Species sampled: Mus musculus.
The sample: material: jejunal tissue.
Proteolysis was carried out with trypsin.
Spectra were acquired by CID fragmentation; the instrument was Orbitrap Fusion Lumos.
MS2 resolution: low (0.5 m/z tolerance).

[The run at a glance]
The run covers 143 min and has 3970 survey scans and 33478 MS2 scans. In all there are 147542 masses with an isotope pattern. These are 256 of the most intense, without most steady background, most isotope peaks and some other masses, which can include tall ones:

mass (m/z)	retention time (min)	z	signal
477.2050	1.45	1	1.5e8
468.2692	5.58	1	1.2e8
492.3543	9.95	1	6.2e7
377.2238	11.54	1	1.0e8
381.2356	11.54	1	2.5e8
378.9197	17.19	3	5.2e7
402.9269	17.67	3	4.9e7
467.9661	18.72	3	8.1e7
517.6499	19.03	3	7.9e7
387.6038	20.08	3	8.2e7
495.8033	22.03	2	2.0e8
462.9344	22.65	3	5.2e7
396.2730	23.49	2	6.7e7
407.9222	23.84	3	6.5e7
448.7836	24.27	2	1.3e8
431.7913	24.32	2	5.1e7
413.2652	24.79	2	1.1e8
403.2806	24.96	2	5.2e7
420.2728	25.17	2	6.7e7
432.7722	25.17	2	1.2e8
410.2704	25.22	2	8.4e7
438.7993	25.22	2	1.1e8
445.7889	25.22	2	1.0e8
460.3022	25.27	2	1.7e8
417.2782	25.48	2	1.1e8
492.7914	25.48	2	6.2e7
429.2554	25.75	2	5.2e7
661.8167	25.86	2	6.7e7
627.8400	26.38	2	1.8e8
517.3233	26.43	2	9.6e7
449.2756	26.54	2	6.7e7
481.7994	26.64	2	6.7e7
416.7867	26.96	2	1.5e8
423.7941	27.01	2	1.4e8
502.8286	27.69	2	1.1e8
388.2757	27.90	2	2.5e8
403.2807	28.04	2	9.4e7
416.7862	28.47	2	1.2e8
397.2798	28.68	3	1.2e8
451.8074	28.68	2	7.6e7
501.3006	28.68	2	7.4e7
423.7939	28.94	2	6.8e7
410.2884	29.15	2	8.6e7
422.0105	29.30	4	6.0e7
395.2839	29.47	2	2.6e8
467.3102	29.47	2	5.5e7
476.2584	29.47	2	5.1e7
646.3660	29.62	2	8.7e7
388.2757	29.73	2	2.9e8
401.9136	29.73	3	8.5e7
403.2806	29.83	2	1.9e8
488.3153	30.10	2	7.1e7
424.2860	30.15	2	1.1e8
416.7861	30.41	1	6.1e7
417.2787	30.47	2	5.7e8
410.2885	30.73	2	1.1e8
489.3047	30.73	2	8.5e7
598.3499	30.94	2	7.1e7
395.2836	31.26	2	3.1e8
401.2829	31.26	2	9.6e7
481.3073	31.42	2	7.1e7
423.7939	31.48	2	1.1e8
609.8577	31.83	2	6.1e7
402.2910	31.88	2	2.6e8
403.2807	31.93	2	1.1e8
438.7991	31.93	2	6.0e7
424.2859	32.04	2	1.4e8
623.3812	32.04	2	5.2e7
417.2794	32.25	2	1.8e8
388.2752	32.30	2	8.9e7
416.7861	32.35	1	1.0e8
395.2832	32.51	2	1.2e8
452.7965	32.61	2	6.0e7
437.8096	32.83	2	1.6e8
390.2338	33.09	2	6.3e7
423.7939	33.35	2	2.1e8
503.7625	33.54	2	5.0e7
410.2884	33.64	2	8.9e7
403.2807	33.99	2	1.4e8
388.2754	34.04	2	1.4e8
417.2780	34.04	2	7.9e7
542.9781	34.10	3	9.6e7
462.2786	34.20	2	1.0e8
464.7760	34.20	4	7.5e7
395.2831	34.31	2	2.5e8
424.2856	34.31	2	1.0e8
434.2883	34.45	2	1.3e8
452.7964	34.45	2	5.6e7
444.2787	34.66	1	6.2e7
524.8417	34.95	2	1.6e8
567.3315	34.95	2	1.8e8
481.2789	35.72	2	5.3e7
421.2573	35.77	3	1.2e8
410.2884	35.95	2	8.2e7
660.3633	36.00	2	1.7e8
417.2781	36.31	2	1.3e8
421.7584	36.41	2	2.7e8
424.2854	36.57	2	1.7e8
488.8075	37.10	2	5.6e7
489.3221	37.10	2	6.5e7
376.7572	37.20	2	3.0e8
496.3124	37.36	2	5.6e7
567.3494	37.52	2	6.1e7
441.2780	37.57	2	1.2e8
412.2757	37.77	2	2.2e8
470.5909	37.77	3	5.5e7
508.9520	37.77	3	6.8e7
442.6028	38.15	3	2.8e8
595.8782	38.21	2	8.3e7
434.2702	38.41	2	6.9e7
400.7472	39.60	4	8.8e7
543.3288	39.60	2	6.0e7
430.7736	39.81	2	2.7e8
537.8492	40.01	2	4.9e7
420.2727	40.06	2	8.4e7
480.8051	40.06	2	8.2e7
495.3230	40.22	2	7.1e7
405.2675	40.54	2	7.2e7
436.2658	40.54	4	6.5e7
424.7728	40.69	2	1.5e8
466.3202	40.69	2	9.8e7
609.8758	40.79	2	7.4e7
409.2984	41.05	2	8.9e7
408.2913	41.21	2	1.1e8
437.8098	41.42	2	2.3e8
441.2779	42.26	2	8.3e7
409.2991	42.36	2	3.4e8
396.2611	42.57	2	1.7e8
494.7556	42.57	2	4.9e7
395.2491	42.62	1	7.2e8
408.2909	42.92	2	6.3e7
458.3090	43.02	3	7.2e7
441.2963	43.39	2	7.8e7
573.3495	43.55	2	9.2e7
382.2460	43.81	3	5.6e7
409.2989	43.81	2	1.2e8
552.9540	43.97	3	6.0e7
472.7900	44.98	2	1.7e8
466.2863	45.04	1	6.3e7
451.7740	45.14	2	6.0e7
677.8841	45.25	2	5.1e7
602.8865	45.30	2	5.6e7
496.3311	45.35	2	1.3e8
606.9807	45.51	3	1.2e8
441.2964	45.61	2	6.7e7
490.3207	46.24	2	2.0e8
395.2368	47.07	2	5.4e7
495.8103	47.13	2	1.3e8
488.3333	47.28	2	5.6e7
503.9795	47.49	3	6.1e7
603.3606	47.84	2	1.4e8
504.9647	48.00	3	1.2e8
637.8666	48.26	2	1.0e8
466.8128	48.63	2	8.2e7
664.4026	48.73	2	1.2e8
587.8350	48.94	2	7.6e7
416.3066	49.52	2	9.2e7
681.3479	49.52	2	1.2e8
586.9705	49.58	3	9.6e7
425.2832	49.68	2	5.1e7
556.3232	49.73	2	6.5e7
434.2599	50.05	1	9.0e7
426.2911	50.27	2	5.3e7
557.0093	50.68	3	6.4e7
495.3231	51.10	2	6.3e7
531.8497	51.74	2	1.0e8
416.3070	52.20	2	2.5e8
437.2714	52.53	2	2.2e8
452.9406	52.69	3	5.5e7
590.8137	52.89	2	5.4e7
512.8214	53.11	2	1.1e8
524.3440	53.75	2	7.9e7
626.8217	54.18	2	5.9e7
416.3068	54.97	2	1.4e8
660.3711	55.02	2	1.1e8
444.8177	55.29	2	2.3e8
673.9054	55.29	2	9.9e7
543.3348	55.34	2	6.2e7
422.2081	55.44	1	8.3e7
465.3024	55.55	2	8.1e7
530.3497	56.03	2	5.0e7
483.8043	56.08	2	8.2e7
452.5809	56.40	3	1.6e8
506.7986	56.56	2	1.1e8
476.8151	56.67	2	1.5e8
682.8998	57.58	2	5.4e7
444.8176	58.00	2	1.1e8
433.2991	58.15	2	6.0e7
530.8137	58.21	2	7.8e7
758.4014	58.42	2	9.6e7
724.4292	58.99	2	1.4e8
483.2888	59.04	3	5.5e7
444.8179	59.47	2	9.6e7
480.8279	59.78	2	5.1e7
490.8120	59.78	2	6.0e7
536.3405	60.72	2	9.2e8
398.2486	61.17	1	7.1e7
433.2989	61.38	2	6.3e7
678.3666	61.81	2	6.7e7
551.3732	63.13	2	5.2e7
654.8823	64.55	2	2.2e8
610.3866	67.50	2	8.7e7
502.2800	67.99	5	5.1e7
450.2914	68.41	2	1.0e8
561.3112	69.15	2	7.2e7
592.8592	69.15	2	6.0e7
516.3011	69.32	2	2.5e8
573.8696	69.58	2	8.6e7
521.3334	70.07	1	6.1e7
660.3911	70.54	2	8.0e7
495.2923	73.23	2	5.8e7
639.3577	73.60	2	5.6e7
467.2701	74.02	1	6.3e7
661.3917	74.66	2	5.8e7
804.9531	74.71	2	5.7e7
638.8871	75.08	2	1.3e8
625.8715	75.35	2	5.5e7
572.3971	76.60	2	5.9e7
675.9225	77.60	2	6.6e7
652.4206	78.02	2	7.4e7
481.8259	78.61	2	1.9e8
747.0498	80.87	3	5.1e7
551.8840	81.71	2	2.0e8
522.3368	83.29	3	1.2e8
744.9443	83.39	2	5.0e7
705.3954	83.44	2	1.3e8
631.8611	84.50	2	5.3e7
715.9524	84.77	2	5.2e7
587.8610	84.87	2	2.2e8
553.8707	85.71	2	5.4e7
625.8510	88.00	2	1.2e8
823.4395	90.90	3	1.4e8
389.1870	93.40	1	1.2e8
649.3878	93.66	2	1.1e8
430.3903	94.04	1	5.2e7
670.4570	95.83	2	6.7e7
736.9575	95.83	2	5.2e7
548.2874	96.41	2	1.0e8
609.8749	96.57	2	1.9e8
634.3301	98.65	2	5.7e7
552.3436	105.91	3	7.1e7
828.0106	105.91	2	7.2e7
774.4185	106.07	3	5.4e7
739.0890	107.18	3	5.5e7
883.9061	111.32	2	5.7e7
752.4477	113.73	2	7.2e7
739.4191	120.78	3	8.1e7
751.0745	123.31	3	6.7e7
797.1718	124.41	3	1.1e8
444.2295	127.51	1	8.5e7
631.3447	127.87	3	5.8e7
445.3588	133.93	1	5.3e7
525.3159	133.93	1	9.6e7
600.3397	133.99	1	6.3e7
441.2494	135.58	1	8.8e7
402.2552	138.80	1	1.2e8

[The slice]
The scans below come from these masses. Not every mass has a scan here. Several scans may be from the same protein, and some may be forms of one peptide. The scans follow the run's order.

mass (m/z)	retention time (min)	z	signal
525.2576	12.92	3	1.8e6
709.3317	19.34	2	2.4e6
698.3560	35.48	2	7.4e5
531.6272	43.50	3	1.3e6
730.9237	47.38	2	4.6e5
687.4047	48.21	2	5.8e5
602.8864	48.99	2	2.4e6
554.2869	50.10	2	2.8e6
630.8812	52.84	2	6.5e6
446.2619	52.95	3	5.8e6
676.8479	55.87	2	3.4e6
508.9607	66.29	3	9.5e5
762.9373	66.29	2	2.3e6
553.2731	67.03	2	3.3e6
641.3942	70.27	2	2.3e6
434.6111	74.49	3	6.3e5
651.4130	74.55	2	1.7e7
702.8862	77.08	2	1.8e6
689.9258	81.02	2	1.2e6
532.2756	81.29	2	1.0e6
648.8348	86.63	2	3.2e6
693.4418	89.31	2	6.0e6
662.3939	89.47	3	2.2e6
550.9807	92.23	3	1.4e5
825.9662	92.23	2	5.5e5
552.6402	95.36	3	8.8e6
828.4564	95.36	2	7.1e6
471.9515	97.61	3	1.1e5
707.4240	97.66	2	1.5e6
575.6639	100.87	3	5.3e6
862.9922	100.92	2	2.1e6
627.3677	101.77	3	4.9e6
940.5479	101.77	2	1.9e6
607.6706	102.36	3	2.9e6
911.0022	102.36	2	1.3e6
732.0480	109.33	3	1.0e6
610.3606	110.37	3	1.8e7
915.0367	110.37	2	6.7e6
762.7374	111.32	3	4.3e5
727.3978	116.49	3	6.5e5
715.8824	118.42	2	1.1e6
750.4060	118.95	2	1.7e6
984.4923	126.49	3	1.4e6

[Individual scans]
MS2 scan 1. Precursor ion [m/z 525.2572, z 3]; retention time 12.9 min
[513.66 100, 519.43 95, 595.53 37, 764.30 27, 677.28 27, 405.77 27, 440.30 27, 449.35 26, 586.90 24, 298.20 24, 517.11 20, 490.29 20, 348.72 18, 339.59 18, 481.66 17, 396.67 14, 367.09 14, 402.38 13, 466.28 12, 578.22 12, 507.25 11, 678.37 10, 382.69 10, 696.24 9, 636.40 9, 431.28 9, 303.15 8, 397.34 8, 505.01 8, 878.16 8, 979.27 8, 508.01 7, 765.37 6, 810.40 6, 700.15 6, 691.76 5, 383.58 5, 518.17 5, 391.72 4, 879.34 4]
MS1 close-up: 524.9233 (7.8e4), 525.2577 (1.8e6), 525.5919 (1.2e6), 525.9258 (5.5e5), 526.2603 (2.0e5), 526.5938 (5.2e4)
Peak assignments: 303.15 (y2 +QR), 402.38 (y3 +V), 517.11 (y4 +D), 677.28 (y5 +C(+57.02)), 764.30 (y6 +S), 382.69 (y6++), 878.16 (y7 +N), 979.27 (y8 +T), 490.29 (y8++), 367.09 (b1 +(+229.16)-H), 466.28 (b2 +V), 298.20 (b3++ +E), 696.24 (b4 +T), 348.72 (b4++), 810.40 (b5 +N), 405.77 (b5++), 449.35 (b6++ +S), 586.90 (b8++ +C(+57.02)D), 636.40 (b9++ +V), 700.15 (b10++ +Q), 396.67 (b5-H2O++), 595.53 (b3 or y10-H2O++), 519.43 (precursor-H2O+++), 518.17 (y4 isotope), 765.37 (y6 isotope), 879.34 (y7 isotope)
What it could be:
* (+229.16)-HVETNSC(+57.02)DVQR 99%

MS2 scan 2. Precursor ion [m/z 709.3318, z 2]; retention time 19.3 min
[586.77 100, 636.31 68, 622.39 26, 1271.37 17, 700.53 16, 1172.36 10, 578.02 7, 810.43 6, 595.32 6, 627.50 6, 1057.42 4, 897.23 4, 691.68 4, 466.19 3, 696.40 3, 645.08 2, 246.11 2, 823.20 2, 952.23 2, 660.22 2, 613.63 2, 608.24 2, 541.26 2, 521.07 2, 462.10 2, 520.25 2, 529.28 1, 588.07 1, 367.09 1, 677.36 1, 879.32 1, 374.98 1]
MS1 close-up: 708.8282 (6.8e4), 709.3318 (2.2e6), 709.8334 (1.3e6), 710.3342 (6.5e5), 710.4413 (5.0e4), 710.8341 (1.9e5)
Relative to scan 1, this peptide measures about 156.10 Da lighter. Shared peaks include that scan's b1, b2, b4, b5, b8++ and b9++. Moved by the same mass: scan 1's y3 to 246.11 (y2 here), y5 to 521.07 (y4 here), y8 to 823.20 (y7 here).
Peak assignments: 246.11 (y2 +VQ), 521.07 (y4 +C(+57.02)D), 823.20 (y7 +TNS), 367.09 (b1 +(+229.16)-H), 466.19 (b2 +V), 595.32 (b3 +E), 696.40 (b4 +T), 810.43 (b5 +N), 897.23 (b6 +S), 1057.42 (b7 +C(+57.02)), 1172.36 (b8 +D), 586.77 (b8++), 1271.37 (b9 +V), 636.31 (b9++), 879.32 (b6-H2O), 700.53 (precursor-H2O++)
What it could be:
* (+229.16)-HVETNSC(+57.02)DVQ 99%

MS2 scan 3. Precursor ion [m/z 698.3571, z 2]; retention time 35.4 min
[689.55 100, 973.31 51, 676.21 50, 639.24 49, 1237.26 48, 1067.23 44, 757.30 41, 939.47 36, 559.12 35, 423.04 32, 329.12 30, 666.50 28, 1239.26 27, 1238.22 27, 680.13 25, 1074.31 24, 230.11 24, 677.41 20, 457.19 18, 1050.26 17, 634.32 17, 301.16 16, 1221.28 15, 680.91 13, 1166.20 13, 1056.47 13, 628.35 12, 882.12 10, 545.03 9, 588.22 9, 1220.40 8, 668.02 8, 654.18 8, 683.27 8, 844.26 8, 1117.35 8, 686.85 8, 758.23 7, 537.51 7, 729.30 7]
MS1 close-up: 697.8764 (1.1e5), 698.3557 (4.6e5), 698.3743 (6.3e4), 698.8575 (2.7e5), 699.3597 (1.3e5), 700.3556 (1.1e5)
Peak assignments: 423.04 (y3 +TFR), 639.24 (y5 +SE), 882.12 (y7 +NE), 939.47 (y8 +G), 1067.23 (y9 +Q), 329.12 (b1 +(+229.16)-V), 457.19 (b2 +Q), 628.35 (b4 +GN), 757.30 (b5 +E), 844.26 (b6 +S), 973.31 (b7 +E), 1074.31 (b8 +T), 1221.28 (b9 +F), 1050.26 (y9-NH3), 1056.47 (b8-H2O), 301.16 (a1), 729.30 (a5), 689.55 (precursor-H2O++), 758.23 (b5 isotope)
What it could be:
* (+229.16)-VQGNESETFR 99%

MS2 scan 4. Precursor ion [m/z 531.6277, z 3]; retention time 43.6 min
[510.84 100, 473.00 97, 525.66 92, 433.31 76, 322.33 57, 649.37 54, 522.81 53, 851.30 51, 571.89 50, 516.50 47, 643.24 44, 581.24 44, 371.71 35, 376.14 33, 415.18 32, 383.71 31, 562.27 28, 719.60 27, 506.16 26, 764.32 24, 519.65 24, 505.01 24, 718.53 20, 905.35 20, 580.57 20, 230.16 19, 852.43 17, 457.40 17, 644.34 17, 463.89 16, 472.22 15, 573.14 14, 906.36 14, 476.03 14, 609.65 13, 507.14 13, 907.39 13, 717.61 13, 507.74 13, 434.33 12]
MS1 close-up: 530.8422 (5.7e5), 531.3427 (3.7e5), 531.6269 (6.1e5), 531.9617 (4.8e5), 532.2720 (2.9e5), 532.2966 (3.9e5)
Peak assignments: 376.14 (y1 +K(+229.16)), 433.31 (y2 +G), 562.27 (y3 +E), 649.37 (y4 +S), 764.32 (y5 +D), 851.30 (y6 +S), 476.03 (y7++ +V), 506.16 (b2 +(+229.16)-LY), 643.24 (b3 +H), 322.33 (b3++), 371.71 (b4++ +V), 473.00 (b6++ +SD), 516.50 (b7++ +S), 581.24 (b8++ +E), 609.65 (b9++ +G), 463.89 (b6-H2O++), 571.89 (b8-H2O++), 415.18 (b5++ or y2-H2O), 525.66 (precursor-H2O+++), 434.33 (y2 isotope), 644.34 (b3 isotope), 852.43 (y6 isotope)
What it could be:
* (+229.16)-LYHVSDSEGK(+229.16) 99%

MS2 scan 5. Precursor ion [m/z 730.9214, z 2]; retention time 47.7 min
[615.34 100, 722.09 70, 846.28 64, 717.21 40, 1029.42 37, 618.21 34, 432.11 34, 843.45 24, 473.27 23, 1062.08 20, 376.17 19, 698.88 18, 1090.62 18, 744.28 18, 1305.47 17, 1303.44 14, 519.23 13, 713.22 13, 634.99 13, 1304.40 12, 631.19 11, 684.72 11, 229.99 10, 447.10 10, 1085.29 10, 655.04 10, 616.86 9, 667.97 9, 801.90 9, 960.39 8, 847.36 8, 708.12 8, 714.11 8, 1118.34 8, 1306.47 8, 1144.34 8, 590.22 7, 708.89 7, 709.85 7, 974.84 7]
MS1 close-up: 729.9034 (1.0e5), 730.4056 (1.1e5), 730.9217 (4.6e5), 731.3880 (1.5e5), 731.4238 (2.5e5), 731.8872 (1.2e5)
Peak assignments: 376.17 (y1 +K(+229.16)), 447.10 (y2 +A), 615.34 (y4 +PA), 744.28 (y5 +E), 843.45 (y6 +V), 1029.42 (y8 +SV), 1144.34 (y9 +D), 432.11 (b2 +(+229.16)-SD), 519.23 (b3 +S), 618.21 (b4 +V), 717.21 (b5 +V), 846.28 (b6 +E), 1085.29 (b9 +PAA), 590.22 (a4), 722.09 (precursor-H2O++), 847.36 (b6 isotope)
What it could be:
* (+229.16)-SDSVVEPAAK(+229.16) 99%

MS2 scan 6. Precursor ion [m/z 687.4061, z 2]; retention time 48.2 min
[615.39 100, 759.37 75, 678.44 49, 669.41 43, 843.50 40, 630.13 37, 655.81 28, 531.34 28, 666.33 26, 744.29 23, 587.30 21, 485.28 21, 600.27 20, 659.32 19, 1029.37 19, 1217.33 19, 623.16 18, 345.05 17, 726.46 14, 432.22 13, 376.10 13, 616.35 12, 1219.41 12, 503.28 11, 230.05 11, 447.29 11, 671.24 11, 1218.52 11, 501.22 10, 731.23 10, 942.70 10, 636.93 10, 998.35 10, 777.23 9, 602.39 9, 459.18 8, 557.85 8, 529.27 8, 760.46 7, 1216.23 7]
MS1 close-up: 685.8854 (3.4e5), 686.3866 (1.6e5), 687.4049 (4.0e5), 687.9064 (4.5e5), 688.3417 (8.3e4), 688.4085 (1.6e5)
Against scan 5, this peptide measures about 87.03 Da lighter. The peaks in common include that scan's y1, y2, y4, y5, y6 and y8. Moved by the same mass: scan 5's b2 to 345.05 (b1 here), b3 to 432.22 (b2 here), b4 to 531.34 (b3 here), b5 to 630.13 (b4 here), b6 to 759.37 (b5 here).
Peak assignments: 376.10 (y1 +K(+229.16)), 447.29 (y2 +A), 615.39 (y4 +PA), 744.29 (y5 +E), 843.50 (y6 +V), 942.70 (y7 +V), 1029.37 (y8 +S), 345.05 (b1 +(+229.16)-D), 432.22 (b2 +S), 531.34 (b3 +V), 630.13 (b4 +V), 759.37 (b5 +E), 998.35 (b8 +PAA), 501.22 (y3-NH3), 503.28 (a3), 678.44 (precursor-H2O++), 616.35 (y4 isotope), 760.46 (b5 isotope)
What it could be:
* (+229.16)-DSVVEPAAK(+229.16) 99%

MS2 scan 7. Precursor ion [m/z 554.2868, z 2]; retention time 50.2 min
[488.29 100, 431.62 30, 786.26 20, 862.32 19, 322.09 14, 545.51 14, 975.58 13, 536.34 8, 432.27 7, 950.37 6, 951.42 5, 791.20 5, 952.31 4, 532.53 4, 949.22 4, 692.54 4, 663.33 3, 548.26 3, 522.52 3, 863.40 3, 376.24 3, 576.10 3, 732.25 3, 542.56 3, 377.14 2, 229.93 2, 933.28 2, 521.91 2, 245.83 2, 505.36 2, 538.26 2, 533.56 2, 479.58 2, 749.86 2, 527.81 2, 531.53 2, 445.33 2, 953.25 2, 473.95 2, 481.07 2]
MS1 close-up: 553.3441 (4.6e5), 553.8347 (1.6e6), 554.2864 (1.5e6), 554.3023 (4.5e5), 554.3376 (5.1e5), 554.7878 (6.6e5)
Peak assignments: 576.10 (b4), 862.32 (b7 +SQA), 975.58 (b8 +L), 548.26 (a4), 545.51 (precursor-H2O++), 863.40 (b7 isotope)
What it could be:
* (+229.16)-SGAMSQALN 98%

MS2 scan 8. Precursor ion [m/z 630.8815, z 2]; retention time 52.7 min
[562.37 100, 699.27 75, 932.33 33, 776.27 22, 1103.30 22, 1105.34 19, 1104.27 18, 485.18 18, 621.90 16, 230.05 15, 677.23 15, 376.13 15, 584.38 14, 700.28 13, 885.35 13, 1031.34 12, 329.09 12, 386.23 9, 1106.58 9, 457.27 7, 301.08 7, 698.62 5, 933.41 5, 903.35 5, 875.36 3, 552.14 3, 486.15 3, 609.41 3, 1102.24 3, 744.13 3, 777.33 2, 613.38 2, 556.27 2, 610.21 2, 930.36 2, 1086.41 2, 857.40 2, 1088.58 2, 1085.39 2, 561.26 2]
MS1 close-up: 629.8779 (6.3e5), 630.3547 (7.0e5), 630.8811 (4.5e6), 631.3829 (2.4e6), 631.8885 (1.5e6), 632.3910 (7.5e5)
Peak assignments: 376.13 (y1 +K(+229.16)), 562.37 (y3 +GE), 677.23 (y4 +D), 776.27 (y5 +V), 875.36 (y6 +V), 932.33 (y7 +G), 329.09 (b1 +(+229.16)-V), 386.23 (b2 +G), 485.18 (b3 +V), 584.38 (b4 +V), 699.27 (b5 +D), 885.35 (b7 +GE), 301.08 (a1), 457.27 (a3), 556.27 (a4), 621.90 (precursor-H2O++), 486.15 (b3 isotope), 700.28 (b5 isotope), 777.33 (y5 isotope), 933.41 (y7 isotope)
What it could be:
* (+229.16)-VGVVDGEK(+229.16) 99%

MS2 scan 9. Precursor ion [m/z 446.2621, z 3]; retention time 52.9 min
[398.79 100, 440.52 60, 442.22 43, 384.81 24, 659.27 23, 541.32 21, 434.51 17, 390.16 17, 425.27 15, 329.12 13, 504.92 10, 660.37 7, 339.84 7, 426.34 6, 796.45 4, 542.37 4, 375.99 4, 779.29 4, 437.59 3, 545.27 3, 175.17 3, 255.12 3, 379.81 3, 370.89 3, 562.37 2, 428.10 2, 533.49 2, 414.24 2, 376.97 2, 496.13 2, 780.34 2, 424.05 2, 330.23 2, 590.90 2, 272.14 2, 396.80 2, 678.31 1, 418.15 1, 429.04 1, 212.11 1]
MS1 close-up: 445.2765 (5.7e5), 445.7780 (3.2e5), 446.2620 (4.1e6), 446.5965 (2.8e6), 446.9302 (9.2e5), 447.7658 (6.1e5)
Peak assignments: 175.17 (y1 +R), 272.14 (y2 +P), 329.12 (y3 +G), 442.22 (y4 +L), 541.32 (y5 +V), 678.31 (y6 +H), 339.84 (y6++), 414.24 (b2 +(+229.16)-AI), 545.27 (b3 +M), 659.27 (b4 +N), 796.45 (b5 +H), 398.79 (b5++), 504.92 (b7++ +VL), 533.49 (b8++ +G), 255.12 (y2-NH3), 425.27 (y4-NH3), 390.16 (b5-NH3++ or b5-H2O++), 440.52 (precursor-H2O+++), 542.37 (y5 isotope), 660.37 (b4 isotope)
What it could be:
* (+229.16)-AIMNHVLGPR 99%

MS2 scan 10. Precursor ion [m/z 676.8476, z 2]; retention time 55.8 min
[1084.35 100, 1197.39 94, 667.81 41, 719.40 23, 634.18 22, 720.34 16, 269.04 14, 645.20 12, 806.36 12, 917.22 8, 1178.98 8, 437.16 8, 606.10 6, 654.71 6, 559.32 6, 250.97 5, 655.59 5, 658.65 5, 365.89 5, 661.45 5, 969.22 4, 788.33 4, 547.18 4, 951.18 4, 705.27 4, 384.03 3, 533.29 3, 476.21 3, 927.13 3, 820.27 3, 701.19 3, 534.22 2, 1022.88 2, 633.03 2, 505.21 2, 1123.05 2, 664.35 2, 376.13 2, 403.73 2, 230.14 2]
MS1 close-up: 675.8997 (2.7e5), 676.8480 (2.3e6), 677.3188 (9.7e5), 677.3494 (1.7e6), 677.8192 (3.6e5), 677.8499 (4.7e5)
Peak assignments: 269.04 (y2 +IH), 384.03 (y3 +D), 547.18 (y4 +Y), 634.18 (y5 +S), 505.21 (b3 +(+229.16)-TSS), 606.10 (b4 +T), 719.40 (b5 +L), 806.36 (b6 +S), 969.22 (b7 +Y), 1084.35 (b8 +D), 1197.39 (b9 +I), 250.97 (y2-H2O), 917.22 (y8-H2O), 701.19 (b5-H2O), 788.33 (b6-H2O), 667.81 (precursor-H2O++)
What it could be:
* (+229.16)-TSSTLSYDIH 99%

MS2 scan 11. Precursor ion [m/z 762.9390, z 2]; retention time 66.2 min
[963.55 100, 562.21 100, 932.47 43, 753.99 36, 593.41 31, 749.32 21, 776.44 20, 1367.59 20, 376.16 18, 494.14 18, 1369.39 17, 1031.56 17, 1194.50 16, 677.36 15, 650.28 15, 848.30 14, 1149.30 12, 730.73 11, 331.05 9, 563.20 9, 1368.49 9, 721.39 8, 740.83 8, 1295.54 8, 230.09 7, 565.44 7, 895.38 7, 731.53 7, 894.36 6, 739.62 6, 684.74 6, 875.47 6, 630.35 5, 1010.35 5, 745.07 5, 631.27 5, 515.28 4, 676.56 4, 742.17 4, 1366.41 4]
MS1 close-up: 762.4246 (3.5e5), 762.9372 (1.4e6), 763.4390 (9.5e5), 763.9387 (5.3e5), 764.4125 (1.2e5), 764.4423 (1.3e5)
Compared with scan 8, the neutral mass is about 264.12 Da heavier. Shared peaks include scan 8's y1, y3, y4, y5, y6 and y7. Moved by the same mass: scan 8's b1 to 593.41 (b3 here), b2 to 650.28 (b4 here), b3 to 749.32 (b5 here), b4 to 848.30 (b6 here), b5 to 963.55 (b7 here).
Peak assignments: 376.16 (y1 +K(+229.16)), 562.21 (y3 +GE), 677.36 (y4 +D), 776.44 (y5 +V), 875.47 (y6 +V), 932.47 (y7 +G), 1031.56 (y8 +V), 1194.50 (y9 +Y), 331.05 (b1 +(+229.16)-T), 494.14 (b2 +Y), 593.41 (b3 +V), 650.28 (b4 +G), 749.32 (b5 +V), 848.30 (b6 +V), 963.55 (b7 +D), 1149.30 (b9 +GE), 565.44 (a3), 721.39 (a5), 753.99 (precursor-H2O++), 563.20 (y3 isotope)
What it could be:
* (+229.16)-TYVGVVDGEK(+229.16) 99%

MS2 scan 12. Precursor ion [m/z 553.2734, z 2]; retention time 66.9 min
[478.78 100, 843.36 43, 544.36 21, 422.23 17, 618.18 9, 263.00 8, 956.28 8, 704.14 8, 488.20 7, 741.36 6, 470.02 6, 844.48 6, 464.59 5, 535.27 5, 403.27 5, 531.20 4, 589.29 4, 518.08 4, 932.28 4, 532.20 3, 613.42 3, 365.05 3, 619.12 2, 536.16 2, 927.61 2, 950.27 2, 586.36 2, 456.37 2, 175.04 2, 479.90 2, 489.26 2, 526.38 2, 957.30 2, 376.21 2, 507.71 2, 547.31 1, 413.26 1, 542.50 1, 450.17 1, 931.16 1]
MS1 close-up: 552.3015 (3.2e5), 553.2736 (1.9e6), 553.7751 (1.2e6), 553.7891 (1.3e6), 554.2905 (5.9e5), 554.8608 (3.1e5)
Peak assignments: 263.00 (y2 +LM), 488.20 (y4 +PQ), 531.20 (b3 +(+229.16)-EGD), 618.18 (b4 +S), 843.36 (b6 +PQ), 956.28 (b7 +L), 544.36 (precursor-H2O++), 489.26 (y4 isotope), 619.12 (b4 isotope), 844.48 (b6 isotope), 957.30 (b7 isotope)
What it could be:
* (+229.16)-EGDSPQLM 95%

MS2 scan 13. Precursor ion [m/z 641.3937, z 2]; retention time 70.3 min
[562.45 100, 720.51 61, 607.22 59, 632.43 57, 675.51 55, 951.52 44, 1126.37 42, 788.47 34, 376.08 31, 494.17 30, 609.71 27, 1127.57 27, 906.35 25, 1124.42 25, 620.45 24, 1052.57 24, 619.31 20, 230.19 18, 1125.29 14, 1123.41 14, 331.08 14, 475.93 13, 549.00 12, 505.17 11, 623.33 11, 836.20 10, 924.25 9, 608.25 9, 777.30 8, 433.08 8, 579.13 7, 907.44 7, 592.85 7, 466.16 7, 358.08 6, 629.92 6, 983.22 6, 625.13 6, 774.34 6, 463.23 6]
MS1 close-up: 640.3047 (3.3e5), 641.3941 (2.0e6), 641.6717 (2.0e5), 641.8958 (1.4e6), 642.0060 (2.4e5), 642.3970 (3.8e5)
Peak assignments: 376.08 (y1 +K(+229.16)), 505.17 (y2 +E), 562.45 (y3 +G), 675.51 (y4 +I), 788.47 (y5 +L), 951.52 (y6 +Y), 331.08 (b1 +(+229.16)-T), 494.17 (b2 +Y), 607.22 (b3 +L), 720.51 (b4 +I), 777.30 (b5 +G), 906.35 (b6 +E), 358.08 (y1-H2O), 466.16 (a2), 579.13 (a3), 632.43 (precursor-H2O++), 608.25 (b3 isotope), 907.44 (b6 isotope)
What it could be:
* (+229.16)-TYLIGEK(+229.16) 99%

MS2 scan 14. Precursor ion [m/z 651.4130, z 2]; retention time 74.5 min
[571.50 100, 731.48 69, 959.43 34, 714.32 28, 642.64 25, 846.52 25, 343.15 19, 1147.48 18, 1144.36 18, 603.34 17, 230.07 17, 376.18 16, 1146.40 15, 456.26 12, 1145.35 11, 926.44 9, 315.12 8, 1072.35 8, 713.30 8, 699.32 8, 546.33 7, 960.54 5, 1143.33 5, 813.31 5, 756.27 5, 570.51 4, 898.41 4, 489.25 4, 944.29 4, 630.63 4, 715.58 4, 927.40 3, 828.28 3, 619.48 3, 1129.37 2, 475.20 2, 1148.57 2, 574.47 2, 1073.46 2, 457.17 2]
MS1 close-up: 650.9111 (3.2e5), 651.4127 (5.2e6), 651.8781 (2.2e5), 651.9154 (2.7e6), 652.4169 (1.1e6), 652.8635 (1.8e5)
Peak assignments: 376.18 (y1 +K(+229.16)), 489.25 (y2 +L), 546.33 (y3 +G), 603.34 (y4 +G), 731.48 (y5 +Q), 846.52 (y6 +D), 959.43 (y7 +L), 343.15 (b1 +(+229.16)-I), 456.26 (b2 +L), 571.50 (b3 +D), 699.32 (b4 +Q), 756.27 (b5 +G), 813.31 (b6 +G), 926.44 (b7 +L), 713.30 (y5-H2O), 714.32 (y5-NH3), 315.12 (a1), 898.41 (a7), 642.64 (precursor-H2O++), 457.17 (b2 isotope), 927.40 (b7 isotope), 960.54 (y7 isotope)
What it could be:
* (+229.16)-ILDQGGLK(+229.16) 99%

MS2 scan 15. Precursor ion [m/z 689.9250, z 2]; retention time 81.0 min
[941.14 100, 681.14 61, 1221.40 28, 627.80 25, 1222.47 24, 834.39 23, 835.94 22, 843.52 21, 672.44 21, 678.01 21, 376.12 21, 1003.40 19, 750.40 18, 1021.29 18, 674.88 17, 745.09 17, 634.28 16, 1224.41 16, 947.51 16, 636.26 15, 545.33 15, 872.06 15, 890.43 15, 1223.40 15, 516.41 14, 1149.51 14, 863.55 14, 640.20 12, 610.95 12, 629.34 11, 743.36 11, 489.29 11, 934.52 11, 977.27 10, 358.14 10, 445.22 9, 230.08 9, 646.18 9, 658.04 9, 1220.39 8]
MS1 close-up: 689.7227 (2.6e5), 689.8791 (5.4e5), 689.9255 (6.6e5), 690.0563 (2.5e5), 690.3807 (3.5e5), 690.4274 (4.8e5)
Peak assignments: 376.12 (y1 +K(+229.16)), 489.29 (y2 +I), 636.26 (y3 +F), 750.40 (y4 +N), 863.55 (y5 +L), 934.52 (y6 +A), 445.22 (b2 +(+229.16)-SQ), 516.41 (b3 +A), 629.34 (b4 +L), 743.36 (b5 +N), 890.43 (b6 +F), 1003.40 (b7 +I), 358.14 (y1-H2O), 681.14 (precursor-H2O++)
What it could be:
* (+229.16)-SQALNFIK(+229.16) 99%

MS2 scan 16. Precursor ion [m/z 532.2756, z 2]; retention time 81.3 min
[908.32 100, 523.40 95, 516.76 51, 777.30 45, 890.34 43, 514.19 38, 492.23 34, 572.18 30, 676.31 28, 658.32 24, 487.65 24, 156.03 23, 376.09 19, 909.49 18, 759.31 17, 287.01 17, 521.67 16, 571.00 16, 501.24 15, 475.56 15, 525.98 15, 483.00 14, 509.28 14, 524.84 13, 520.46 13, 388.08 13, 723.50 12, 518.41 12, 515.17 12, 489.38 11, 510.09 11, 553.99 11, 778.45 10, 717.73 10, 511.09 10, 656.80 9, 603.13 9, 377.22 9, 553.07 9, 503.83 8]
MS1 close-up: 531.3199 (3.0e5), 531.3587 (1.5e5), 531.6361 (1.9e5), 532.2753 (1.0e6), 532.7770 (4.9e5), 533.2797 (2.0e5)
Peak assignments: 156.03 (y1 +H), 287.01 (y2 +M), 388.08 (y3 +T), 501.24 (y4 +L), 572.18 (y5 +A), 492.23 (b2 +(+229.16)-FD), 676.31 (b4 +AL), 777.30 (b5 +T), 908.32 (b6 +M), 658.32 (b4-H2O), 759.31 (b5-H2O), 890.34 (b6-H2O), 523.40 (precursor-H2O++), 778.45 (b5 isotope), 909.49 (b6 isotope)
What it could be:
* (+229.16)-FDALTMH 99%

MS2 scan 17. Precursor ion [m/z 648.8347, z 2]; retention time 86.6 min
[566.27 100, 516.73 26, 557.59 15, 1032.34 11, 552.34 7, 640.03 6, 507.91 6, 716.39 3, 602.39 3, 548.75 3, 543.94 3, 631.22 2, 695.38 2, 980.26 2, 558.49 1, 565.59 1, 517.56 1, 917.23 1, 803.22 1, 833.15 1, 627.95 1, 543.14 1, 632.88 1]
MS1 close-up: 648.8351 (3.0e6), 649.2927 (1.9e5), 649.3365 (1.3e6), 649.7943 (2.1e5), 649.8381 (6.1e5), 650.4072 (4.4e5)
Peak assignments: 602.39 (b4), 716.39 (b5 +N), 1032.34 (b8 +SND), 640.03 (precursor-H2O++)
What it could be:
* (+229.16)-ATSLNSNDVF 90%

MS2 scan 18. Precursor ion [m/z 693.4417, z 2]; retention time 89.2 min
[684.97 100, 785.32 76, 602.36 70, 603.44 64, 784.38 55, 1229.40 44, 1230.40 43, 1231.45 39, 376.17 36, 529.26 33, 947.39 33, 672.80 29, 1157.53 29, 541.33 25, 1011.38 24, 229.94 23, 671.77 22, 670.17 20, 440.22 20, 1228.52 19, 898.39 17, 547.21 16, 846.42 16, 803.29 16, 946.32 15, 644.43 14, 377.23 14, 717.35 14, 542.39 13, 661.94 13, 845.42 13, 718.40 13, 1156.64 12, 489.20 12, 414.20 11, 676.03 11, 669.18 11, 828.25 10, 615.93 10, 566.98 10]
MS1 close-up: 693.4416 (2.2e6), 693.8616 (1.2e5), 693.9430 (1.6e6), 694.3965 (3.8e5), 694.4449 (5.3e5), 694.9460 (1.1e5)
Peak assignments: 376.17 (y1 +K(+229.16)), 489.20 (y2 +L), 602.36 (y3 +L), 717.35 (y4 +D), 845.42 (y5 +Q), 440.22 (b2 +(+229.16)-PL), 541.33 (b3 +T), 784.38 (b5 +QD), 414.20 (y5-H2O++)
What it could be:
* (+229.16)-PLTQDLLK(+229.16) 99%

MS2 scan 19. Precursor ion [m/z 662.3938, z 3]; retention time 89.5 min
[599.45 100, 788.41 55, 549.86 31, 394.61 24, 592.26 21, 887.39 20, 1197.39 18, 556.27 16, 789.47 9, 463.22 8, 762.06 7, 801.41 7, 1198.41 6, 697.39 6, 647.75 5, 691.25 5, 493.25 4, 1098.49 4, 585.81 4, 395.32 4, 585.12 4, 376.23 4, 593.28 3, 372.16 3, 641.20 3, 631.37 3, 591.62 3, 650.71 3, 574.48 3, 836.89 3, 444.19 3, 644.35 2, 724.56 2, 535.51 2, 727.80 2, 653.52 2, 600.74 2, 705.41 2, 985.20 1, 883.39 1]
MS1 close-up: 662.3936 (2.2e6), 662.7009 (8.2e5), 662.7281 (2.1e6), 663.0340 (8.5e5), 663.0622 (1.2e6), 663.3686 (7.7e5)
Peak assignments: 376.23 (y1 +K(+229.16)), 463.22 (y2 +S), 592.26 (y3 +E), 691.25 (y4 +V), 788.41 (y5 +P), 394.61 (y5++), 887.39 (y6 +V), 444.19 (y6++), 372.16 (b4++), 493.25 (b6++ +LE), 1098.49 (b7 +L), 549.86 (b7++), 599.45 (b8++ +V), 647.75 (b9++ +P), 697.39 (b10++ +V), 762.06 (b11++ +E), 556.27 (y8-H2O++), 593.28 (y3 isotope), 789.47 (y5 isotope)
What it could be:
* (+229.16)-RIEDLELVPVESK(+229.16) 99%

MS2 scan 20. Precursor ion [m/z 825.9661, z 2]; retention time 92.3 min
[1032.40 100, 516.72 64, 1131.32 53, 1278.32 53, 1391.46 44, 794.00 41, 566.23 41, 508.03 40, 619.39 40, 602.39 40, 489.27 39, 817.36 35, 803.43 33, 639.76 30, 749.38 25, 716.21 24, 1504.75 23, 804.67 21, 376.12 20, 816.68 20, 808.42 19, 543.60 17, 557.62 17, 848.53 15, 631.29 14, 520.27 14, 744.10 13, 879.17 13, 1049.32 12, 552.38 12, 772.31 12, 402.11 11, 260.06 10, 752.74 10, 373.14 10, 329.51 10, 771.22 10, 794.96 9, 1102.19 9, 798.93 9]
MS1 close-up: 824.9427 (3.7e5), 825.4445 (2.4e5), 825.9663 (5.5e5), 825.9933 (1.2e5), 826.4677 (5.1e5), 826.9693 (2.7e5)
Peak assignments: 376.12 (y1 +K(+229.16)), 489.27 (y2 +L), 602.39 (y3 +I), 749.38 (y4 +F), 848.53 (y5 +V), 1278.32 (y9), 639.76 (y9++), 1391.46 (y10 +L), 260.06 (b3 +ATS), 373.14 (b4 +L), 803.43 (b8), 1049.32 (b10 +VF), 1032.40 (b10-NH3), 816.68 (precursor-H2O++)
What it could be:
* ATSLNSNDVFILK(+229.16) 99%

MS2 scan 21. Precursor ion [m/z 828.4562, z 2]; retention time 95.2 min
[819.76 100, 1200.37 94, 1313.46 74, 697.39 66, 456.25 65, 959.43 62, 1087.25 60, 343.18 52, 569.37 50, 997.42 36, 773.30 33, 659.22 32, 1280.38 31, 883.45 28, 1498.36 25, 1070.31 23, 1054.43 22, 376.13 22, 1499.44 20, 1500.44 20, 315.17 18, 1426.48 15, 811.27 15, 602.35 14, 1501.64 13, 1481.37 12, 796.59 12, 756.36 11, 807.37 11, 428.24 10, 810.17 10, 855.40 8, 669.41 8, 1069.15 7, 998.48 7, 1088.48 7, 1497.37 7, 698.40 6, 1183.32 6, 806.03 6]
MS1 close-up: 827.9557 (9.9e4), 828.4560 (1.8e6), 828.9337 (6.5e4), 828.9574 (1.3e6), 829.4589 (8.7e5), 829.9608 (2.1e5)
Peak assignments: 376.13 (y3 +SNR), 602.35 (y5 +PE), 659.22 (y6 +G), 773.30 (y7 +N), 959.43 (y8 +W), 1087.25 (y9 +Q), 1200.37 (y10 +I), 1313.46 (y11 +I), 343.18 (b1 +(+229.16)-L), 456.25 (b2 +I), 569.37 (b3 +I), 697.39 (b4 +Q), 883.45 (b5 +W), 997.42 (b6 +N), 1054.43 (b7 +G), 756.36 (y7-NH3), 1069.15 (y9-H2O), 1070.31 (y9-NH3), 1183.32 (y10-NH3), 315.17 (a1), 428.24 (a2), 669.41 (a4), 855.40 (a5), 819.76 (precursor-H2O++), 698.40 (b4 isotope), 998.48 (b6 isotope)
What it could be:
* (+229.16)-LIIQWNGPESNR 99%

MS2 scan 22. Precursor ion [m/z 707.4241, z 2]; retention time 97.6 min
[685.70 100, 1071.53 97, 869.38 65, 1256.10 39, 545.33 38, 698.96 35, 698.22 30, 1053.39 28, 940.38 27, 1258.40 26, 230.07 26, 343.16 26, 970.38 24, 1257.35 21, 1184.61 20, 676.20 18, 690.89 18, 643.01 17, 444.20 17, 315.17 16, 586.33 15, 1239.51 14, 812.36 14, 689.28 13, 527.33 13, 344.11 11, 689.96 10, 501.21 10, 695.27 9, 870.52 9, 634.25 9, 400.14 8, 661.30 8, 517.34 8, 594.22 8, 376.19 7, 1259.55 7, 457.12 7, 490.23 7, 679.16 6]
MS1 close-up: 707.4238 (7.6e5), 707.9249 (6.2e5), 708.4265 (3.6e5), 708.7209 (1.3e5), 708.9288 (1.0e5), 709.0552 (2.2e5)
Peak assignments: 869.38 (y7), 970.38 (y8 +T), 1071.53 (y9 +T), 343.16 (b1 +(+229.16)-I), 444.20 (b2 +T), 545.33 (b3 +T), 812.36 (b6 +PGI), 940.38 (b7 +Q), 1239.51 (b9 +IW), 457.12 (y3-NH3), 315.17 (a1), 517.34 (a3), 527.33 (b3-H2O or y9-H2O++), 1053.39 (b8 or y9-H2O), 698.22 (precursor-H2O++), 870.52 (y7 isotope)
What it could be:
* (+229.16)-ITTPGIQIWR 99%

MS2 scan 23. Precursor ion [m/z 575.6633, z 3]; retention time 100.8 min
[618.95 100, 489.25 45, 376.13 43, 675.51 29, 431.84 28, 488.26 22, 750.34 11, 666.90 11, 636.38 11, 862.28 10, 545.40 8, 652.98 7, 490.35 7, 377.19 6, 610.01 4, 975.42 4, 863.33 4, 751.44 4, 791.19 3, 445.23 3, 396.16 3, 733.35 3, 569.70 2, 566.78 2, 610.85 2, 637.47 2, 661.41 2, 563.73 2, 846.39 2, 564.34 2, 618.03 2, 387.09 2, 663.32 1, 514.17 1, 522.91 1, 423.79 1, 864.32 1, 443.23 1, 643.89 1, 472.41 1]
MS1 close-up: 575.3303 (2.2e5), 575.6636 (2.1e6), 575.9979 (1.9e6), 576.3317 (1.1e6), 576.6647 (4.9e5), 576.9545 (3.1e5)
Relative to scan 15, the neutral mass is about 346.13 Da heavier. Recurring here: scan 15's y1, y2, y3 and y4. Shifted by that mass: scan 15's b2 to 791.19 (b6 here), b3 to 862.28 (b7 here), b4 to 975.42 (b8 here).
Peak assignments: 376.13 (y1 +K(+229.16)), 489.25 (y2 +I), 636.38 (y3 +F), 750.34 (y4 +N), 445.23 (b3 +(+229.16)-SGA), 791.19 (b6 +MSQ), 396.16 (b6++), 862.28 (b7 +A), 431.84 (b7++), 975.42 (b8 +L), 488.26 (b8++), 545.40 (b9++ +N), 618.95 (b10++ +F), 675.51 (b11++ +I), 733.35 (y4-NH3), 569.70 (precursor-H2O+++), 377.19 (y1 isotope), 490.35 (y2 isotope), 637.47 (y3 isotope), 751.44 (y4 isotope)
What it could be:
* (+229.16)-SGAMSQALNFIK(+229.16) 99%

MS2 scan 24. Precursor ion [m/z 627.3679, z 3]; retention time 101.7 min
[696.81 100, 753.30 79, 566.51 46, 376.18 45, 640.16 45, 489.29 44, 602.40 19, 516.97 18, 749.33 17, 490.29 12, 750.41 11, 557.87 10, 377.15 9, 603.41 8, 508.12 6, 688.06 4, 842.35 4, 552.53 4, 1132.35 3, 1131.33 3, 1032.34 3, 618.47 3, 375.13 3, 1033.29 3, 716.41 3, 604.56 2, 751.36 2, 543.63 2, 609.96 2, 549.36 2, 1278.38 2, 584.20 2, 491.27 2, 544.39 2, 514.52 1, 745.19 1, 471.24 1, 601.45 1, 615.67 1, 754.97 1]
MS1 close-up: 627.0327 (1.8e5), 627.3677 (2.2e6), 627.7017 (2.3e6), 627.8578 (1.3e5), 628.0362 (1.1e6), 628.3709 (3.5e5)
Against scan 20, this peptide measures about 229.16 Da heavier. Shared peaks include scan 20's y1 and y4. Moved by the same mass: scan 20's b8 to 1032.34.
Peak assignments: 376.18 (y1 +K(+229.16)), 749.33 (y4 +FIL), 375.13 (y4++), 716.41 (b5), 1032.34 (b8 +SND), 516.97 (b8++), 1131.33 (b9 +V), 566.51 (b9++), 753.30 (b12++ +FIL), 489.29 (y2 or b3), 602.40 (y3 or b4), 640.16 (y9++ or b10++), 696.81 (y10++ or b11++), 377.15 (y1 isotope)
What it could be:
* (+229.16)-ATSLNSNDVFILK(+229.16) 99%

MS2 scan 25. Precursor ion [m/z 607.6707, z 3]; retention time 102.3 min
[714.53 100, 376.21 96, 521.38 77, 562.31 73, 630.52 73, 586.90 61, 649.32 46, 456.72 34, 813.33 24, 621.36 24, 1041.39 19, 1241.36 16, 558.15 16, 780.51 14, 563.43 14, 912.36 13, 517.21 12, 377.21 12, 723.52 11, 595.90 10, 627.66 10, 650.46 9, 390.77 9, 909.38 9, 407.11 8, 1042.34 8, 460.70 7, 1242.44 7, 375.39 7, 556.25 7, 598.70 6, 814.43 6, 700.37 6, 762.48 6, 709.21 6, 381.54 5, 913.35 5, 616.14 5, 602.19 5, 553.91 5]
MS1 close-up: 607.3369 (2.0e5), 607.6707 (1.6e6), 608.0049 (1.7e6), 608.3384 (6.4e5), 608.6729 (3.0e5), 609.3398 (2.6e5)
Peak assignments: 376.21 (y1 +K(+229.16)), 562.31 (y2 +W), 649.32 (y3 +S), 780.51 (y4 +M), 390.77 (y4++), 909.38 (y5 +E), 556.25 (b3 +(+229.16)-NVL), 813.33 (b6 +AGE), 407.11 (b6++), 912.36 (b7 +V), 456.72 (b7++), 1041.39 (b8 +E), 521.38 (b8++), 586.90 (b9++ +M), 630.52 (b10++ +S), 723.52 (b11++ +W), 762.48 (y4-H2O), 621.36 (b10-H2O++), 714.53 (b11-H2O++), 377.21 (y1 isotope), 563.43 (y2 isotope), 650.46 (y3 isotope), 814.43 (b6 isotope), 913.35 (b7 isotope), 1042.34 (b8 isotope)
What it could be:
* (+229.16)-NVLAGEVEMSWK(+229.16) 99%

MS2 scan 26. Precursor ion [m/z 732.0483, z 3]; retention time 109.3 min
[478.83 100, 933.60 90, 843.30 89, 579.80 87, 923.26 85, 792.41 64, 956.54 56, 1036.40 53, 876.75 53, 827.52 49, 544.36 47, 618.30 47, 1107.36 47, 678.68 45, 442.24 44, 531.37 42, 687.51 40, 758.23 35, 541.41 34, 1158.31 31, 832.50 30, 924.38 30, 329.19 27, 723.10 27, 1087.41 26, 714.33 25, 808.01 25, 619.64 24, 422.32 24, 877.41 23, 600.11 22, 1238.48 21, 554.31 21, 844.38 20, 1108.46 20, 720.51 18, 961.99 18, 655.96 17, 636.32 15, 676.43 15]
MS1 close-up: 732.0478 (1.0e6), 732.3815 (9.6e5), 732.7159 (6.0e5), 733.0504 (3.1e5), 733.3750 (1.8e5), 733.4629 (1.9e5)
Compared with scan 9, this peptide measures about 857.36 Da heavier. Recurring here: that scan's y3, y4 and y5. Shifted by that mass, divided by the ion's charge: scan 9's b5++ to 827.52 (b13++ here), b7++ to 933.60 (b15++ here), b8++ to 961.99 (b16++ here).
Peak assignments: 329.19 (y3 +GPR), 442.24 (y4 +L), 541.41 (y5 +V), 792.41 (y7 +NH), 923.26 (y8 +M), 1036.40 (y9 +I), 1107.36 (y10 +A), 554.31 (y10++), 1238.48 (y11 +M), 619.64 (y11++), 676.43 (y12++ +L), 832.50 (y15++ +SPQ), 531.37 (b3 +(+229.16)-EGD), 618.30 (b4 +S), 843.30 (b6 +PQ), 422.32 (b6++), 956.54 (b7 +L), 1087.41 (b8 +M), 579.80 (b9++ +A), 636.32 (b10++ +I), 827.52 (b13++ +MNH), 876.75 (b14++ +V), 933.60 (b15++ +L), 961.99 (b16++ +G), 600.11 (b4-H2O), 844.38 (b6 isotope), 924.38 (y8 isotope), 1108.46 (y10 isotope)
What it could be:
* (+229.16)-EGDSPQLMAIMNHVLGPR 99%

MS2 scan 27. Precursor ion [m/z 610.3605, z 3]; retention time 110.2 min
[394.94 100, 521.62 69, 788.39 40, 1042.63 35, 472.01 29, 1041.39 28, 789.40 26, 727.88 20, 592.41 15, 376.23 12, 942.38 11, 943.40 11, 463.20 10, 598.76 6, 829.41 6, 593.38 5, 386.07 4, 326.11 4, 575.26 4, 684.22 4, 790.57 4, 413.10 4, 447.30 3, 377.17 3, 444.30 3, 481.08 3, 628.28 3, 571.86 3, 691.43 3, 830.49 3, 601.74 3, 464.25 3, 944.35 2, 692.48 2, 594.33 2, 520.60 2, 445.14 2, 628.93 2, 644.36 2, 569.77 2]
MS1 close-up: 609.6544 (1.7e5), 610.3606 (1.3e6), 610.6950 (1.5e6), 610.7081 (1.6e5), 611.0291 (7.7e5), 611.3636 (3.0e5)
Against scan 19, the neutral mass is about 156.10 Da lighter. Shared peaks include scan 19's y1, y2, y3, y4, y5 and y5++. Shifted by that mass, divided by the ion's charge: that scan's b7 to 942.38 (b6 here), b8++ to 521.62 (b7++ here).
Peak assignments: 376.23 (y1 +K(+229.16)), 463.20 (y2 +S), 592.41 (y3 +E), 691.43 (y4 +V), 788.39 (y5 +P), 394.94 (y5++), 829.41 (b5), 942.38 (b6 +L), 1041.39 (b7 +V), 521.62 (b7++), 727.88 (b11++), 575.26 (y3-NH3), 472.01 (b6++ or b2), 377.17 (y1 isotope), 464.25 (y2 isotope), 593.38 (y3 isotope), 789.40 (y5 isotope), 830.49 (b5 isotope)
What it could be:
* (+229.16)-IEDLELVPVESK(+229.16) 99%

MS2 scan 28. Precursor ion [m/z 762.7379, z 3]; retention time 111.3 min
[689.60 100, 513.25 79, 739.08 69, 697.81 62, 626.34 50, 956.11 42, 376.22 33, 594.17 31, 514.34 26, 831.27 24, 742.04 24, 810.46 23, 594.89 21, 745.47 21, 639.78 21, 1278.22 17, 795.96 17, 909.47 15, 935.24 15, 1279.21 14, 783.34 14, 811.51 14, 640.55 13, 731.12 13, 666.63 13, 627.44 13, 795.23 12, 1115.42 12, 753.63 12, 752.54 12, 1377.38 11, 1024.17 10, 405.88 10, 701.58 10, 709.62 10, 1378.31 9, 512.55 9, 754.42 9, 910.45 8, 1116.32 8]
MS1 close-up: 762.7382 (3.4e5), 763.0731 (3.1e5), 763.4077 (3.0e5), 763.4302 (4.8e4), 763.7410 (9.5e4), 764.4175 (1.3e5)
Peak assignments: 376.22 (y1 +K(+229.16)), 513.25 (y2 +H), 626.34 (y3 +I), 810.46 (y5 +LA), 405.88 (y5++), 909.47 (y6 +V), 666.63 (y9++ +C(+57.02)YV), 752.54 (y11++ +GD), 783.34 (b5), 1115.42 (b8 +GDC(+57.02)), 639.78 (b9++ +Y), 689.60 (b10++ +V), 739.08 (b11++ +V), 795.23 (b12++ +L), 831.27 (b13++ +A), 956.11 (b15++ +IH), 514.34 (y2 isotope), 627.44 (y3 isotope), 811.51 (y5 isotope), 910.45 (y6 isotope), 1116.32 (b8 isotope)
What it could be:
* (+229.16)-GSFFDGDC(+57.02)YVVLAIHK(+229.16) 99%

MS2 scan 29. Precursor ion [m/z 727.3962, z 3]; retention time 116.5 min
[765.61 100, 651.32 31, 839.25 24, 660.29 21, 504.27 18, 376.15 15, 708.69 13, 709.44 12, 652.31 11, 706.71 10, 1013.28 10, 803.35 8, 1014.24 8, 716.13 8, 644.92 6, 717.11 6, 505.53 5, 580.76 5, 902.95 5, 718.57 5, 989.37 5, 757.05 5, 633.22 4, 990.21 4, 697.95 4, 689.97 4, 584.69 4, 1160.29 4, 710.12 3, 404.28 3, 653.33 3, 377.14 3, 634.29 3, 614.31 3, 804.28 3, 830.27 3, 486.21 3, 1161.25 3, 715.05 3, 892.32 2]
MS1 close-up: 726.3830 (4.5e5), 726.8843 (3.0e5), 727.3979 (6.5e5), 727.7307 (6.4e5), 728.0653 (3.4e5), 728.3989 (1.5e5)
Peak assignments: 376.15 (y1 +K(+229.16)), 504.27 (y2 +Q), 651.32 (y3 +F), 892.32 (y5 +QL), 716.13 (b5), 803.35 (b6 +S), 1013.28 (b8 +PI), 1160.29 (b9 +F), 580.76 (b9++), 644.92 (b10++ +Q), 708.69 (b11++ +Q), 765.61 (b12++ +L), 839.25 (b13++ +F), 902.95 (b14++ +Q), 486.21 (y2-H2O), 633.22 (y3-H2O), 377.14 (y1 isotope), 652.31 (y3 isotope), 804.28 (b6 isotope), 1161.25 (b9 isotope)
What it could be:
* (+229.16)-NDGAESPIFQQLFQK(+229.16) 99%

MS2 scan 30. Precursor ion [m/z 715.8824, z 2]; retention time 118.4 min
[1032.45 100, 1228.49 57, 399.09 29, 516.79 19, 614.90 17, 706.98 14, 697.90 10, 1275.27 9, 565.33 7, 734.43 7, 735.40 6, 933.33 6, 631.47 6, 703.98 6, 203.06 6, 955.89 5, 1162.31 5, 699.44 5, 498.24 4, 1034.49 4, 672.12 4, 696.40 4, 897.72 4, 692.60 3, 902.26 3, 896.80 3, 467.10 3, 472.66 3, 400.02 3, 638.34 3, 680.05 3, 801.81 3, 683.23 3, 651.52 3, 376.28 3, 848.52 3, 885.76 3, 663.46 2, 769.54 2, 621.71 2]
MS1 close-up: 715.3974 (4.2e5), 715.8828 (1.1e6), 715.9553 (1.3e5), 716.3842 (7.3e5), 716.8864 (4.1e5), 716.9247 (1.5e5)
Peak assignments: 203.06 (y2 +PS), 399.09 (y4 +PV), 498.24 (y5 +V), 933.33 (b6), 1032.45 (b7 +V), 1228.49 (b9 +PV), 706.98 (precursor-H2O++), 400.02 (y4 isotope)
What it could be:
* (+229.16)-IEAMQMVPVPS 85%

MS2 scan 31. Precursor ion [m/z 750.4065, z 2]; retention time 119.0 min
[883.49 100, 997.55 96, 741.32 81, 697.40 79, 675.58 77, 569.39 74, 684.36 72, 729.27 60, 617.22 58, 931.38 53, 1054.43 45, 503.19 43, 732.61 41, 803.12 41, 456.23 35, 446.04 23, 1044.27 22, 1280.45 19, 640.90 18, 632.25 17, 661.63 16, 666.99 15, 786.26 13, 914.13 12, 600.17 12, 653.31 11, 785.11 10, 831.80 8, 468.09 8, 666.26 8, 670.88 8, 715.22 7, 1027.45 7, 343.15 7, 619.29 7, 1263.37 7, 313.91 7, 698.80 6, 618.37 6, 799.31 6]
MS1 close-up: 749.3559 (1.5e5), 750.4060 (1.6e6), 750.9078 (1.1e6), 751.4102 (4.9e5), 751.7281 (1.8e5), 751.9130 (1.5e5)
Compared with scan 21, this peptide measures about 156.10 Da lighter. The peaks in common include that scan's b1, b2, b3, b4, b5, b6 and b7. Moved by the same mass: that scan's y5 to 446.04 (y4 here), y6 to 503.19 (y5 here), y7 to 617.22 (y6 here), y8 to 803.12 (y7 here), y9 to 931.38 (y8 here).
Peak assignments: 446.04 (y4), 503.19 (y5 +G), 617.22 (y6 +N), 803.12 (y7 +W), 931.38 (y8 +Q), 1044.27 (y9 +I), 343.15 (b1 +(+229.16)-L), 456.23 (b2 +I), 569.39 (b3 +I), 697.40 (b4 +Q), 883.49 (b5 +W), 997.55 (b6 +N), 1054.43 (b7 +G), 1280.45 (b9 +PE), 600.17 (y6-NH3), 785.11 (y7-H2O), 786.26 (y7-NH3), 1027.45 (y9-NH3), 741.32 (precursor-H2O++), 618.37 (y6 isotope)
What it could be:
* (+229.16)-LIIQWNGPESN 99%

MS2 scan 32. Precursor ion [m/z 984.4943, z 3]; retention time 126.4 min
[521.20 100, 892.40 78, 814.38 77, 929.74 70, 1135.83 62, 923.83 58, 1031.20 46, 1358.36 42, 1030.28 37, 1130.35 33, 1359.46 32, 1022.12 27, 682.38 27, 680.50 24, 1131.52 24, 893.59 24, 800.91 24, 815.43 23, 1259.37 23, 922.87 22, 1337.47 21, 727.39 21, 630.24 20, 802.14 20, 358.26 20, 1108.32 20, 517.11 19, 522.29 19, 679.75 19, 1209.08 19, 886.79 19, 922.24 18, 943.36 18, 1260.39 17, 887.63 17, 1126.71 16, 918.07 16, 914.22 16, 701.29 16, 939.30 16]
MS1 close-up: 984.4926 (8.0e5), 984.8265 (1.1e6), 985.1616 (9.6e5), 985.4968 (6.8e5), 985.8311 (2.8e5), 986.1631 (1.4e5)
Peak assignments: 892.40 (y7), 1108.32 (y9 +ES), 521.20 (b2 +(+229.16)-QY), 1031.20 (b7), 1130.35 (b8 +V), 1259.37 (b9 +E), 630.24 (b9++), 1358.36 (b10 +V), 679.75 (b10++), 800.91 (b12++ +QN), 886.79 (b14++ +DG), 922.87 (b15++ +A), 1030.28 (b17++ +ES), 1135.83 (b19++ +PI), 1209.08 (b20++ +F), 1337.47 (b22++ +QQ), 517.11 (y4-H2O), 358.26 (b4++ or b1), 522.29 (b2 isotope), 893.59 (y7 isotope), 1131.52 (b8 isotope), 1260.39 (b9 isotope), 1359.46 (b10 isotope)
What it could be:
* (+229.16)-QYPPSTQVEVQNDGAESPIFQQLF 90%

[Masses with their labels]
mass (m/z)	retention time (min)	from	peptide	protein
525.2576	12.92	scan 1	(+229.16)-HVETNSC(+57.02)DVQR	Vil1
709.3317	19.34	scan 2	(+229.16)-HVETNSC(+57.02)DVQ	Vil1
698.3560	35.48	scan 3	(+229.16)-VQGNESETFR	Vil1
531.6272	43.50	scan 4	(+229.16)-LYHVSDSEGK(+229.16)	Vil1
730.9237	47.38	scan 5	(+229.16)-SDSVVEPAAK(+229.16)	Vil1
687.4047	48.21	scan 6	(+229.16)-DSVVEPAAK(+229.16)	Vil1
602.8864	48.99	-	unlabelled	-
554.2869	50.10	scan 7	(+229.16)-SGAMSQALN	Vil1
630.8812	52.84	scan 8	(+229.16)-VGVVDGEK(+229.16)	Vil1
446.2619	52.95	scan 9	(+229.16)-AIMNHVLGPR	Vil1
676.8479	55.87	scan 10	(+229.16)-TSSTLSYDIH	Vil1
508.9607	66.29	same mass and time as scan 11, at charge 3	(+229.16)-TYVGVVDGEK(+229.16)	Vil1
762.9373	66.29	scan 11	(+229.16)-TYVGVVDGEK(+229.16)	Vil1
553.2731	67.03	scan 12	(+229.16)-EGDSPQLM	Vil1
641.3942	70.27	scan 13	(+229.16)-TYLIGEK(+229.16)	Vil1
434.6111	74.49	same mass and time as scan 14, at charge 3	(+229.16)-ILDQGGLK(+229.16)	Vil1
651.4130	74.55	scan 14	(+229.16)-ILDQGGLK(+229.16)	Vil1
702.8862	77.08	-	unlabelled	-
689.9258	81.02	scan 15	(+229.16)-SQALNFIK(+229.16)	Vil1
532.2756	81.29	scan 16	(+229.16)-FDALTMH	Vil1
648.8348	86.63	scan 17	(+229.16)-ATSLNSNDVF	Vil1
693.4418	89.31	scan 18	(+229.16)-PLTQDLLK(+229.16)	Vil1
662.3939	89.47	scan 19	(+229.16)-RIEDLELVPVESK(+229.16)	Vil1
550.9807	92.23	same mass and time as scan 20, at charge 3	ATSLNSNDVFILK(+229.16)	Vil1
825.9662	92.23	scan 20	ATSLNSNDVFILK(+229.16)	Vil1
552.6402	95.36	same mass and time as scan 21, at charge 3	(+229.16)-LIIQWNGPESNR	Vil1
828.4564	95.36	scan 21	(+229.16)-LIIQWNGPESNR	Vil1
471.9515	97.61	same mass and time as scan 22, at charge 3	(+229.16)-ITTPGIQIWR	Vil1
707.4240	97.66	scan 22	(+229.16)-ITTPGIQIWR	Vil1
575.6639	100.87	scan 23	(+229.16)-SGAMSQALNFIK(+229.16)	Vil1
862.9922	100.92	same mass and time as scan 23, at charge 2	(+229.16)-SGAMSQALNFIK(+229.16)	Vil1
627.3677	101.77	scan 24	(+229.16)-ATSLNSNDVFILK(+229.16)	Vil1
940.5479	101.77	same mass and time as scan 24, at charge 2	(+229.16)-ATSLNSNDVFILK(+229.16)	Vil1
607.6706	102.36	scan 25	(+229.16)-NVLAGEVEMSWK(+229.16)	Vil1
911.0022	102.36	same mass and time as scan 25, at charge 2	(+229.16)-NVLAGEVEMSWK(+229.16)	Vil1
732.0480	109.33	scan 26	(+229.16)-EGDSPQLMAIMNHVLGPR	Vil1
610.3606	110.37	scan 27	(+229.16)-IEDLELVPVESK(+229.16)	Vil1
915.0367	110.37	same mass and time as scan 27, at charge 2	(+229.16)-IEDLELVPVESK(+229.16)	Vil1
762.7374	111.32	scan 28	(+229.16)-GSFFDGDC(+57.02)YVVLAIHK(+229.16)	Vil1
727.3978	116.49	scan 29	(+229.16)-NDGAESPIFQQLFQK(+229.16)	Vil1
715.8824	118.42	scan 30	(+229.16)-IEAMQMVPVPS	Vil1
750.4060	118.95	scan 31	(+229.16)-LIIQWNGPESN	Vil1
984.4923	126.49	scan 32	(+229.16)-QYPPSTQVEVQNDGAESPIFQQLF	Vil1

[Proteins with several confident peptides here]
- Scans 1, 2, 3, 4, 5, 6, 7, 8, 9, 10, 11, 12, 13, 14, 15, 16, 17, 18, 19, 20, 21, 22, 23, 24, 25, 26, 27, 28, 29, 30, 31 and 32: 31 peptides of Villin-1 (Vil1, Q62468). These scans cover residues 14-34, 38-63, 99-108, 128-138, 147-158, 173-184, 206-233, 241-250, 255-264, 274-281, 287-294, 309-320, 323-348, 375-381, 404-416, 432-438 and 537-549 of its 827 residues.